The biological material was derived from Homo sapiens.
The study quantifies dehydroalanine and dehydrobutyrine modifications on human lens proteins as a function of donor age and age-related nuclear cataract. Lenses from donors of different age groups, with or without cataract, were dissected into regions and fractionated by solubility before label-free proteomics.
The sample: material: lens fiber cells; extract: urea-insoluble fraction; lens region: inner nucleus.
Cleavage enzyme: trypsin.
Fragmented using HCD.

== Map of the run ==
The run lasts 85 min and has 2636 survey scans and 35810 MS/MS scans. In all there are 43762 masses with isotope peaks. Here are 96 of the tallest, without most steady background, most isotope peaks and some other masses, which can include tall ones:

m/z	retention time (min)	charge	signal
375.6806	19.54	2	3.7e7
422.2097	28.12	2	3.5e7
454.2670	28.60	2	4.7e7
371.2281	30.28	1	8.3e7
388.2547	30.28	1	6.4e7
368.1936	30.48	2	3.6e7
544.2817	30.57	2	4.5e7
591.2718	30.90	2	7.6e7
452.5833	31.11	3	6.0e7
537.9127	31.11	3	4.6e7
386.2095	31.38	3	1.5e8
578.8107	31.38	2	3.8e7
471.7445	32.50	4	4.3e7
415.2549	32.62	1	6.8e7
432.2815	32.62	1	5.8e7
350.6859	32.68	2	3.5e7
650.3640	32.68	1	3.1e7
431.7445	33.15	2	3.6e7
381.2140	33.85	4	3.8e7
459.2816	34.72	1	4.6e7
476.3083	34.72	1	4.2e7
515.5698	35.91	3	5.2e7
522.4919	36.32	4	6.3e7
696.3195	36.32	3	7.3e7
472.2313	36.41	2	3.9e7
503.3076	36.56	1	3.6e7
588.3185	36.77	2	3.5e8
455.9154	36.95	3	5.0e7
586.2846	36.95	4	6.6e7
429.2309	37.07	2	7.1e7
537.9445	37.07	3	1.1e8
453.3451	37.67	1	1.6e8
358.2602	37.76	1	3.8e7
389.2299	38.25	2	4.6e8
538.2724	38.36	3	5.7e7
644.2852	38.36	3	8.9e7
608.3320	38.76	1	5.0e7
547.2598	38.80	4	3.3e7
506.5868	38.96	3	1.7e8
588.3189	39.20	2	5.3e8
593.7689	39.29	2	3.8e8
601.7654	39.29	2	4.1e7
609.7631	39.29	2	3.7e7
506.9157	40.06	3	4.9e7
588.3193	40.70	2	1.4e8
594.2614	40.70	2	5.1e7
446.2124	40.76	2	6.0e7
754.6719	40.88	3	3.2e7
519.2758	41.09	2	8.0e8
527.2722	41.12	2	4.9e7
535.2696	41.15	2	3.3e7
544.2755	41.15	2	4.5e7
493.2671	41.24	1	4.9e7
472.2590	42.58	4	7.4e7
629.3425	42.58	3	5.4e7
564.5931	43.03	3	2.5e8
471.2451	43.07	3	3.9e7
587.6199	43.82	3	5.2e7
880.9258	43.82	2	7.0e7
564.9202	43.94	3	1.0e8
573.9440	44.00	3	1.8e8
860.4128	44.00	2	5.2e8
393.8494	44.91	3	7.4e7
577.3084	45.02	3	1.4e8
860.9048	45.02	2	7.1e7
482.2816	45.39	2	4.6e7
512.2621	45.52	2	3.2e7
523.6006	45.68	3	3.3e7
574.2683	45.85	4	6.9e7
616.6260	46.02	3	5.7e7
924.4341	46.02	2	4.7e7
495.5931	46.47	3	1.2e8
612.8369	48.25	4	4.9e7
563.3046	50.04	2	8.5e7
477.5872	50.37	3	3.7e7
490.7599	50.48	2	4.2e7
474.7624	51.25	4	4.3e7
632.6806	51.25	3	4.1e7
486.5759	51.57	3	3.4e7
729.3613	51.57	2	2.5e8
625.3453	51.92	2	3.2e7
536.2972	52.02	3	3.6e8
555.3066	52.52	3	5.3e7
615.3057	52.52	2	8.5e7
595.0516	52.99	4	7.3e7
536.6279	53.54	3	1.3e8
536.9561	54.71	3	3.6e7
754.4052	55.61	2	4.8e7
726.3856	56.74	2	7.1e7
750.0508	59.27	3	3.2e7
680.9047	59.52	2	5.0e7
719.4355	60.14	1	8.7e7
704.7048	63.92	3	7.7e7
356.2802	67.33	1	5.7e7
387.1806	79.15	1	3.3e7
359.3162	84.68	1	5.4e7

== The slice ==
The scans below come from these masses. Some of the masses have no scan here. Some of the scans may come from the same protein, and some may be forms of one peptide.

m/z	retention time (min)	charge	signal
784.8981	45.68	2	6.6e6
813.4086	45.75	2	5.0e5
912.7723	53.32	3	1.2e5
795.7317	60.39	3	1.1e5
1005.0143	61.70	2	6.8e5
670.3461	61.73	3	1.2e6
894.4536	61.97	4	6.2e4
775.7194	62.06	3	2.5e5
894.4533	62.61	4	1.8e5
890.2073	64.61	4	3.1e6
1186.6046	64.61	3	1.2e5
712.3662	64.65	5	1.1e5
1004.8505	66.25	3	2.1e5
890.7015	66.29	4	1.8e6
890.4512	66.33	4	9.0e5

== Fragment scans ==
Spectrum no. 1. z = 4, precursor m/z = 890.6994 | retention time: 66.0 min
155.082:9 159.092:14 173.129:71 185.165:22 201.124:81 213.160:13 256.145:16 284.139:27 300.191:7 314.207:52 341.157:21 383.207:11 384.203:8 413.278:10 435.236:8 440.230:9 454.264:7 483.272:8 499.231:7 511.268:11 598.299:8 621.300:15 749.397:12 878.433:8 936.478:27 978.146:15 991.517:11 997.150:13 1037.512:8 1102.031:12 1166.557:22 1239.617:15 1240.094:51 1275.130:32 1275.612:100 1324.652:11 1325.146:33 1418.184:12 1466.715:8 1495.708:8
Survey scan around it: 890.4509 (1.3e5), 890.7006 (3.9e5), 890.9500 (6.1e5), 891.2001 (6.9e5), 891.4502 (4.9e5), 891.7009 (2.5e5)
Matched peaks: 155.082 -> internal GP, 159.092 -> Imm-W, 173.129 -> a2, 185.165 -> internal IV-28, 201.124 -> b2, 213.160 -> internal IV, 256.145 -> internal PW-28, 284.139 -> internal PW, 300.191 -> internal IVS, 314.207 -> b3, 383.207 -> internal PWV, 413.278 -> b4, 435.236 -> y3, 440.230 -> internal GPWV, 621.300 -> y5, 749.397 -> y6, 878.433 -> y7, 936.478 -> y15(2+), 978.146 -> y24(3+), 991.517 -> y8, 997.150 -> y25(3+), 1037.512 -> y17(2+), 1102.031 -> y18(2+), 1166.557 -> y19(2+), 1240.094 -> y20(2+), 1275.612 -> y21(2+), 1325.146 -> y22(2+), 1418.184 -> y23(2+), 1466.715 -> y24(2+)
Candidates:
1. SIIVSAGPWVAFEQ[+0.9840]SN[+0.9840]FRGEMFILEKGEYPR (99%)
Source protein: Beta-crystallin B1 (CRYBB1, P53674)

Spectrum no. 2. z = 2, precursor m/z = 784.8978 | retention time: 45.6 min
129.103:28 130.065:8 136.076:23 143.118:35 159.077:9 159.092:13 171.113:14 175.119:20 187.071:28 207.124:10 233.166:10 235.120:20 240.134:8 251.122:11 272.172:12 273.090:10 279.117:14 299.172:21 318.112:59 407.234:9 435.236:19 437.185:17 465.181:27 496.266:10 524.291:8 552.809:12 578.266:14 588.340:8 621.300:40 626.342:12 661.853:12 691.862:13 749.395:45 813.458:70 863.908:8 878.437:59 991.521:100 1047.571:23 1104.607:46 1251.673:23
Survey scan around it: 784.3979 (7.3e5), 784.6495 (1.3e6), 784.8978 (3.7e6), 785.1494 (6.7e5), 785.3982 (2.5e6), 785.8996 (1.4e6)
Relative to scan 1, this peptide measures about 1990.99 Da lighter. Shared peaks include scan 1's y3, y5, y6, y7 and y8.
Matched peaks: 136.076 -> Imm-Y, 159.077 -> a2, 175.119 -> y1, 187.071 -> b2, 251.122 -> internal MF-28, 272.172 -> y2, 279.117 -> internal MF, 318.112 -> b3, 435.236 -> y3, 437.185 -> a4, 465.181 -> b4, 496.266 -> y8(2+), 552.809 -> y9(2+), 578.266 -> b5, 621.300 -> y5, 626.342 -> y10(2+), 691.862 -> y11(2+), 749.395 -> y6, 878.437 -> y7, 991.521 -> y8, 1104.607 -> y9, 1251.673 -> y10
Candidates:
1. GEMFILEKGEYPR (99%)
Source protein: Beta-crystallin B1 (CRYBB1, P53674)

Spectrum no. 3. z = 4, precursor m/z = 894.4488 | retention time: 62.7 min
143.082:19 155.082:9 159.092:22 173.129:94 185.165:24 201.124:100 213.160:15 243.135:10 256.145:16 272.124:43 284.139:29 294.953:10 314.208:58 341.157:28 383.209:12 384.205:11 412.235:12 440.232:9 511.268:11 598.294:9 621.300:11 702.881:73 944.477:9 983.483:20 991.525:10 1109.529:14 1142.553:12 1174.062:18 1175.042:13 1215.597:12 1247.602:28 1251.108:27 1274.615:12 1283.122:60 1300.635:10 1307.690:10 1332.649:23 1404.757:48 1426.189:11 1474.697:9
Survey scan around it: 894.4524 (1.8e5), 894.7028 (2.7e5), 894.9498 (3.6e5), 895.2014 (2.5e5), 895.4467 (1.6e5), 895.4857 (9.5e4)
Against scan 1, the neutral mass is about 15.00 Da heavier. The peaks in common include that scan's b2, b3, y5 and y8. Shifted by that mass, divided by the ion's charge: that scan's y18(2+) to 1109.529, y19(2+) to 1174.062, y20(2+) to 1247.602, y21(2+) to 1283.122, y22(2+) to 1332.649.
Matched peaks: 155.082 -> internal GP, 159.092 -> Imm-W, 173.129 -> a2, 185.165 -> internal IV-28, 201.124 -> b2, 213.160 -> internal IV, 243.135 -> internal LE, 256.145 -> internal PW-28, 284.139 -> internal PW, 314.208 -> b3, 383.209 -> internal PWV, 440.232 -> internal GPWV, 621.300 -> y5, 944.477 -> y15(2+), 991.525 -> y8, 1109.529 -> y18(2+), 1174.062 -> y19(2+), 1215.597 -> y20-64(2+), 1247.602 -> y20(2+), 1251.108 -> y21-64(2+), 1274.615 -> y21-17(2+), 1283.122 -> y21(2+), 1332.649 -> y22(2+)
Candidates:
1. SIIVSAGPWVAFEQSN[+0.9840]FRGEM[+15.9949]FILEKGEYPR (55%)
2. SIIVSAGPWVAFEQ[+0.9840]SNFRGEM[+15.9949]FILEKGEYPR (35%)
Too few site-determining ions to place the modification firmly.
Source protein: Beta-crystallin B1 (CRYBB1, P53674)

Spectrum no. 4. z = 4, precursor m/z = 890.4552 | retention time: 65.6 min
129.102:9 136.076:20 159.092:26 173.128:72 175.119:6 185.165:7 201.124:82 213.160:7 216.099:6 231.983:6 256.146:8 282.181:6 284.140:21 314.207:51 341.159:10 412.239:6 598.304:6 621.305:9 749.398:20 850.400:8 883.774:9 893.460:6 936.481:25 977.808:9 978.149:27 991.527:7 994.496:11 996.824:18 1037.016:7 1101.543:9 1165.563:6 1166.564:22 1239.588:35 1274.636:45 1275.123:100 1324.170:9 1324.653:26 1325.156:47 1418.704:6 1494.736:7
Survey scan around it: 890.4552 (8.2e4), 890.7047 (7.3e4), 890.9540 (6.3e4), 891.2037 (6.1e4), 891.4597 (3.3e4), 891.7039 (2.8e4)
Against scan 1, this peptide measures about 0.98 Da lighter. Recurring here: scan 1's b2, b3, y5, y6, y8 and y15(2+). Moved by the same mass, divided by the ion's charge: that scan's y17(2+) to 1037.016, y18(2+) to 1101.543, y20(2+) to 1239.588, y21(2+) to 1275.123, y22(2+) to 1324.653.
Matched peaks: 136.076 -> Imm-Y, 159.092 -> Imm-W, 173.128 -> a2, 175.119 -> y1, 185.165 -> internal IV-28, 201.124 -> b2, 213.160 -> internal IV, 216.099 -> internal SAG, 256.146 -> internal PW-28, 284.140 -> internal PW, 314.207 -> b3, 341.159 -> internal GPW, 621.305 -> y5, 749.398 -> y6, 850.400 -> y21(3+), 936.481 -> y15(2+), 977.808 -> y24(3+), 978.149 -> y24(3+) iso1, 991.527 -> y8, 996.824 -> y25(3+), 1037.016 -> y17(2+), 1101.543 -> y18(2+), 1239.588 -> y20(2+), 1275.123 -> y21(2+), 1324.653 -> y22(2+), 1325.156 -> y22(2+) iso1, 1494.736 -> y25(2+)
Candidates:
1. SIIVSAGPWVAFEQ[+0.9840]SNFRGEMFILEKGEYPR (70%)
2. SIIVSAGPWVAFEQSN[+0.9840]FRGEMFILEKGEYPR (20%)
Too few site-determining ions to place the modification firmly.
Source protein: Beta-crystallin B1 (CRYBB1, P53674)

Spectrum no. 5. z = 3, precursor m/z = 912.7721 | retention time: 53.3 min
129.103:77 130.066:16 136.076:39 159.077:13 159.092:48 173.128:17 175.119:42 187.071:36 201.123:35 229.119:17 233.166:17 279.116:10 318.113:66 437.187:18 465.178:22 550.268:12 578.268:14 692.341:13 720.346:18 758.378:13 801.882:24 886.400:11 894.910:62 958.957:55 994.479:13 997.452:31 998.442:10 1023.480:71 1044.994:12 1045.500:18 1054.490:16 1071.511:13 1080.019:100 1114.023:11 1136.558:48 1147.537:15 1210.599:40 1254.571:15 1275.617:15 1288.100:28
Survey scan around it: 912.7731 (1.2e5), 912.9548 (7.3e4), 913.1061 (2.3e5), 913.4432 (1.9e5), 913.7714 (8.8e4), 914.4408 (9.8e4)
Against scan 2, the neutral mass is about 1167.51 Da heavier. The peaks in common include scan 2's b2, b3, b4, b5 and y1. Shifted by that mass, divided by the ion's charge: scan 2's y8(2+) to 1080.019 (y17(2+) here), y9(2+) to 1136.558 (y18(2+) here), y11(2+) to 1275.617 (y20(2+) here).
Matched peaks: 136.076 -> Imm-Y, 159.077 -> a2, 159.092 -> Imm-W, 175.119 -> y1, 187.071 -> b2, 279.116 -> internal MF, 318.113 -> b3, 437.187 -> a4, 465.178 -> b4, 550.268 -> a5, 578.268 -> b5, 720.346 -> y11(2+), 801.882 -> y12(2+), 886.400 -> y7, 894.910 -> y14(2+), 958.957 -> y15(2+), 1023.480 -> y16(2+), 1071.511 -> y17-17(2+), 1080.019 -> y17(2+), 1136.558 -> y18(2+), 1147.537 -> b19-18(2+), 1275.617 -> y20(2+)
Candidates:
1. GEMFILEKGEYPRWNTWSSSYR (99%)
Source protein: Beta-crystallin B1 (CRYBB1, P53674)

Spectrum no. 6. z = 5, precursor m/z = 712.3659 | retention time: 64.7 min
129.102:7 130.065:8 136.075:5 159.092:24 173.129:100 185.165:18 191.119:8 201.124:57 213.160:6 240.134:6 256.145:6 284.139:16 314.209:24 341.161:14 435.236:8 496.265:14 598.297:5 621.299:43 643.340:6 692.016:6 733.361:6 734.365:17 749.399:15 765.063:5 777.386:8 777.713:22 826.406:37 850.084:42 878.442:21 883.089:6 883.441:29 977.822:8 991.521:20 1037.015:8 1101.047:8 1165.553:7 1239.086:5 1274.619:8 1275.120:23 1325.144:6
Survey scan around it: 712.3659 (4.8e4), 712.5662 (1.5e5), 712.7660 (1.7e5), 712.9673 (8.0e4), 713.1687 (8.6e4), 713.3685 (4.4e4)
Against scan 1, this peptide measures about 1.98 Da lighter. Shared peaks include that scan's b2, b3, y3, y5, y6, y7 and y8. Shifted by that mass, divided by the ion's charge: that scan's y18(2+) to 1101.047, y19(2+) to 1165.553, y20(2+) to 1239.086, y21(2+) to 1274.619.
Matched peaks: 136.075 -> Imm-Y, 159.092 -> Imm-W, 173.129 -> a2, 185.165 -> internal IV-28, 201.124 -> b2, 213.160 -> internal IV, 256.145 -> internal PW-28, 284.139 -> internal PW, 314.209 -> b3, 341.161 -> internal GPW, 435.236 -> y3, 496.265 -> y8(2+), 621.299 -> y5, 734.365 -> y18(3+), 749.399 -> y6, 777.386 -> y19(3+), 826.406 -> y20(3+), 850.084 -> y21(3+), 878.442 -> y7, 991.521 -> y8, 1037.015 -> y17(2+), 1101.047 -> y18(2+), 1165.553 -> y19(2+), 1239.086 -> y20(2+), 1274.619 -> y21(2+), 1275.120 -> b23-18(2+)
Candidates:
1. SIIVSAGPWVAFEQSNFRGEMFILEKGEYPR (90%)
Source protein: Beta-crystallin B1 (CRYBB1, P53674)

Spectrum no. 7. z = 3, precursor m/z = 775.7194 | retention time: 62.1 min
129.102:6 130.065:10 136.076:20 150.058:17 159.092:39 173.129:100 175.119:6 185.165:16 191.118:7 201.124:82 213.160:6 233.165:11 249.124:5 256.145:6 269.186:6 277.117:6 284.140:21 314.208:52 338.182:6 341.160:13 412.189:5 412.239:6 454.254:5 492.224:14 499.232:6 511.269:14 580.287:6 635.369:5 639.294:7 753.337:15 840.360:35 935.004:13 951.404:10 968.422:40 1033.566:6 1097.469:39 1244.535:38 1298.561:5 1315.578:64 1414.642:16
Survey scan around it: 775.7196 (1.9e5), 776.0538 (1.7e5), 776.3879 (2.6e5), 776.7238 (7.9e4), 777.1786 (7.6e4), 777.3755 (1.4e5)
Matched peaks: 150.058 -> y1, 159.092 -> Imm-W, 173.129 -> a2, 185.165 -> internal IV-28, 201.124 -> b2, 213.160 -> internal IV, 249.124 -> internal FE-28, 256.145 -> internal PW-28, 277.117 -> internal FE, 284.140 -> internal PW, 314.208 -> b3, 341.160 -> internal GPW, 492.224 -> y4, 639.294 -> y5, 753.337 -> y6, 840.360 -> y7, 951.404 -> y8-17, 968.422 -> y8, 1097.469 -> y9, 1244.535 -> y10, 1315.578 -> y11, 1414.642 -> y12
Candidates:
1. SIIVSAGPWVAFEQSNFRGEM (99%)
Source protein: Beta-crystallin B1 (CRYBB1, P53674)

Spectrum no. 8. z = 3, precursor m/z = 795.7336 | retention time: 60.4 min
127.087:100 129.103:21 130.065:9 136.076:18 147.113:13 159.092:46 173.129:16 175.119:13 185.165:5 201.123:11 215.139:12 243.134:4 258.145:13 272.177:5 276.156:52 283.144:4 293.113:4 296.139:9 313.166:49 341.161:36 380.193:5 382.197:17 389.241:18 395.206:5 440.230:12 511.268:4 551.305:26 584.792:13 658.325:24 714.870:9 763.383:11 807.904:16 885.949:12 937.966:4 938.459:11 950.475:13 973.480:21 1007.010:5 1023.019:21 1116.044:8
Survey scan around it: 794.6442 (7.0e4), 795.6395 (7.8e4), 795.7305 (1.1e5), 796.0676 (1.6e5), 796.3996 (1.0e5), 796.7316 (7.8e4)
Matched peaks: 127.087 -> a2, 129.103 -> y1-18, 147.113 -> y1, 159.092 -> Imm-W, 215.139 -> internal LE-28, 243.134 -> internal LE, 258.145 -> y2-18, 276.156 -> y2, 313.166 -> a3, 341.161 -> b3, 389.241 -> y3, 440.230 -> b4, 511.268 -> b5, 937.966 -> y15(2+), 973.480 -> y16(2+), 1023.019 -> y17(2+), 1116.044 -> y18(2+)
Candidates:
1. GPWVAFEQSNFRGEMFILEK (90%)
Source protein: Beta-crystallin B1 (CRYBB1, P53674)

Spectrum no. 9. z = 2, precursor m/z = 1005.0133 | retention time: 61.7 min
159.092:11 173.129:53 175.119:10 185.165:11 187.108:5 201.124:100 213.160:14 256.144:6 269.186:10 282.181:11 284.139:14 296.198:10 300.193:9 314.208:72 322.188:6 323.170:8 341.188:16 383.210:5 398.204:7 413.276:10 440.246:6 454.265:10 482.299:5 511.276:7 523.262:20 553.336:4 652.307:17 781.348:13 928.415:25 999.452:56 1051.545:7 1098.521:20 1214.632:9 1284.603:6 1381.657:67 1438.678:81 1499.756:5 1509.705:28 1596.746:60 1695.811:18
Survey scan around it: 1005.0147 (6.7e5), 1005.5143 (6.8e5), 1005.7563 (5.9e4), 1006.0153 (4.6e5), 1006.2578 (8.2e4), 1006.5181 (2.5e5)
Against scan 1, the neutral mass is about 1550.76 Da lighter. Recurring here: that scan's b2, b3 and b4.
Matched peaks: 159.092 -> Imm-W, 173.129 -> a2, 175.119 -> y1, 185.165 -> internal IV-28, 187.108 -> internal VS, 201.124 -> b2, 213.160 -> internal IV, 256.144 -> internal PW-28, 282.181 -> internal IVS-18, 284.139 -> internal PW, 296.198 -> b3-18, 300.193 -> internal IVS, 314.208 -> b3, 322.188 -> y2, 383.210 -> internal PWV, 413.276 -> b4, 482.299 -> b5-18, 523.262 -> y4, 553.336 -> b6-18, 652.307 -> y5, 781.348 -> y6, 928.415 -> y7, 999.452 -> y8, 1098.521 -> y9, 1284.603 -> y10, 1381.657 -> y11, 1438.678 -> y12, 1509.705 -> y13, 1596.746 -> y14, 1695.811 -> y15
Candidates:
1. SIIVSAGPWVAFEQ[+0.9840]SNFR (98%)
Source protein: Beta-crystallin B1 (CRYBB1, P53674)

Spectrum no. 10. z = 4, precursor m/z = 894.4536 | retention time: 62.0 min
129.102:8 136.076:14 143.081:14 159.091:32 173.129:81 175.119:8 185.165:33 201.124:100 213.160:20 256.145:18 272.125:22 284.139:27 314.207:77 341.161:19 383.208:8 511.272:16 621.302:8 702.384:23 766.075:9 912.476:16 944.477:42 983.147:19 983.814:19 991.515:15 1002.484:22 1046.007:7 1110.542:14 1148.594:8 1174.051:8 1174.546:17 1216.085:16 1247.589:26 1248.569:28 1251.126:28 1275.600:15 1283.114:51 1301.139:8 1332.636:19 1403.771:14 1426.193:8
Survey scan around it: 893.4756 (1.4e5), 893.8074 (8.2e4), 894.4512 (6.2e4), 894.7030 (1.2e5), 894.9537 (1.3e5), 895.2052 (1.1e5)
Against scan 1, this peptide measures about 15.02 Da heavier. Shared peaks include scan 1's b2, b3, y5 and y8. Shifted by that mass, divided by the ion's charge: scan 1's y19(2+) to 1174.051, y20(2+) to 1247.589, y21(2+) to 1283.114, y22(2+) to 1332.636, y24(3+) to 983.147.
Matched peaks: 136.076 -> Imm-Y, 159.091 -> Imm-W, 173.129 -> a2, 175.119 -> y1, 185.165 -> internal IV-28, 201.124 -> b2, 213.160 -> internal IV, 256.145 -> internal PW-28, 284.139 -> internal PW, 314.207 -> b3, 341.161 -> internal GPW, 383.208 -> internal PWV, 621.302 -> y5, 912.476 -> y15-64(2+), 944.477 -> y15(2+), 983.147 -> y24(3+), 991.515 -> y8, 1174.051 -> y19(2+), 1174.546 -> y19(2+) iso1, 1247.589 -> y20(2+), 1283.114 -> y21(2+), 1332.636 -> y22(2+)
Candidates:
1. SIIVSAGPWVAFEQSN[+0.9840]FRGEM[+15.9949]FILEKGEYPR (75%)
2. SIIVSAGPWVAFEQ[+0.9840]SNFRGEM[+15.9949]FILEKGEYPR (10%)
Too few site-determining ions to place the modification firmly.
Source protein: Beta-crystallin B1 (CRYBB1, P53674)

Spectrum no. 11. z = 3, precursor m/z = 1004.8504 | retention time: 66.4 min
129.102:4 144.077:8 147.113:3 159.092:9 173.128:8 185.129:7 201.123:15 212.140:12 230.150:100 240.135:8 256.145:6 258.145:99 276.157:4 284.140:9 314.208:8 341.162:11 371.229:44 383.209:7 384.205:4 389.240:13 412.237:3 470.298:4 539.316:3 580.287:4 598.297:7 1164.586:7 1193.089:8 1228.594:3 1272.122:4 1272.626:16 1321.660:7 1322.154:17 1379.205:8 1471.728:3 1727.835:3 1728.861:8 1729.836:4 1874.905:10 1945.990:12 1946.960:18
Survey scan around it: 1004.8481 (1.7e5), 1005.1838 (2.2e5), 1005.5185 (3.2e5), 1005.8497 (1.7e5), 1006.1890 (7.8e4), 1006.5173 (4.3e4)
Matched peaks: 129.102 -> y1-18, 147.113 -> y1, 159.092 -> Imm-W, 230.150 -> a2, 240.135 -> b2-18, 256.145 -> internal PW-28, 258.145 -> b2, 276.157 -> y2, 284.140 -> internal PW, 341.162 -> internal GPW, 371.229 -> b3, 383.209 -> internal PWV, 389.240 -> y3, 470.298 -> b4, 539.316 -> b5-18, 1164.586 -> y19(2+), 1193.089 -> y20(2+), 1272.122 -> y22(2+), 1321.660 -> y23(2+), 1322.154 -> y23(2+) iso1, 1727.835 -> y14, 1874.905 -> y15
Candidates:
1. [+57.0215]-SIIVSAGPWVAFEQSNFRGEMFILEK (35%)
Source protein: Beta-crystallin B1 (CRYBB1, P53674), if the peptide is right

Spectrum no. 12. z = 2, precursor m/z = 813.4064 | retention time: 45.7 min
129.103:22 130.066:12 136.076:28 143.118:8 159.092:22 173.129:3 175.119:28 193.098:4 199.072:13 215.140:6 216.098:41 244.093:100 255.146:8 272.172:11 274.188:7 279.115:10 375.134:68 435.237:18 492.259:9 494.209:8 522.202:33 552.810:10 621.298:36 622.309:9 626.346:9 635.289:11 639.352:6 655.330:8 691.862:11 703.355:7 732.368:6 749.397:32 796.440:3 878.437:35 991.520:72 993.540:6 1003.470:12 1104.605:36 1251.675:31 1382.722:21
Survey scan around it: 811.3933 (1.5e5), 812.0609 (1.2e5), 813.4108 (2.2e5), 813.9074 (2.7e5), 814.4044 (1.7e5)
Relative to scan 2, this peptide measures about 57.02 Da heavier. Shared peaks include that scan's y6, y7, y8, y9, y9(2+), y10, y10(2+) and y11(2+). Shifted by that mass: that scan's b2 to 244.093, b3 to 375.134, b4 to 522.202, b5 to 635.289.
Matched peaks: 136.076 -> Imm-Y, 175.119 -> y1, 216.098 -> a2, 244.093 -> b2, 255.146 -> y2-17, 272.172 -> y2, 279.115 -> internal MF, 375.134 -> b3, 435.237 -> y3, 494.209 -> a4, 522.202 -> b4, 552.810 -> y9(2+), 621.298 -> y5, 626.346 -> y10(2+), 635.289 -> b5, 691.862 -> y11(2+), 732.368 -> y6-17, 749.397 -> y6, 878.437 -> y7, 991.520 -> y8, 1104.605 -> y9, 1251.675 -> y10, 1382.722 -> y11
Candidates:
1. [+57.0215]-GEMFILEKGEYPR (65%)
2. GE[+57.0215]MFILEKGEYPR (10%)
Too few site-determining ions to place the modification firmly.
Source protein: Beta-crystallin B1 (CRYBB1, P53674), if the peptide is right

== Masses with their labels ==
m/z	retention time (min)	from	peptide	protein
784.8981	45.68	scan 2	GEMFILEKGEYPR	CRYBB1
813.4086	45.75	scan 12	[+57.0215]-GEMFILEKGEYPR (uncertain)	CRYBB1, if the peptide is right
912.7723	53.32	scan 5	GEMFILEKGEYPRWNTWSSSYR	CRYBB1
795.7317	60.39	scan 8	GPWVAFEQSNFRGEMFILEK	CRYBB1
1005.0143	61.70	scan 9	SIIVSAGPWVAFEQ[+0.9840]SNFR	CRYBB1
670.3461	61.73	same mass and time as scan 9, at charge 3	SIIVSAGPWVAFEQ[+0.9840]SNFR	CRYBB1
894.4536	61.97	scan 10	SIIVSAGPWVAFEQSN[+0.9840]FRGEM[+15.9949]FILEKGEYPR (site uncertain)	CRYBB1
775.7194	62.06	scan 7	SIIVSAGPWVAFEQSNFRGEM	CRYBB1
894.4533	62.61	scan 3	SIIVSAGPWVAFEQSN[+0.9840]FRGEM[+15.9949]FILEKGEYPR (site uncertain)	CRYBB1
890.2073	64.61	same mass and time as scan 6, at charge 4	SIIVSAGPWVAFEQSNFRGEMFILEKGEYPR	CRYBB1
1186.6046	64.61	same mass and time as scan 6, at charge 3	SIIVSAGPWVAFEQSNFRGEMFILEKGEYPR	CRYBB1
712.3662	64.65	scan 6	SIIVSAGPWVAFEQSNFRGEMFILEKGEYPR	CRYBB1
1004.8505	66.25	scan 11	[+57.0215]-SIIVSAGPWVAFEQSNFRGEMFILEK (only a guess)	CRYBB1, if the peptide is right
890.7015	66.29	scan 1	SIIVSAGPWVAFEQ[+0.9840]SN[+0.9840]FRGEMFILEKGEYPR	CRYBB1
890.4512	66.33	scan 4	SIIVSAGPWVAFEQ[+0.9840]SNFRGEMFILEKGEYPR (site uncertain)	CRYBB1

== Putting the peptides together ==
- Scans 1, 2, 3, 4, 5, 6, 7, 8, 9 and 10: 6 peptides of Beta-crystallin B1 (CRYBB1, P53674). These scans cover residues 93-132 of its 252 residues. Scans 11 and 12 may belong here too.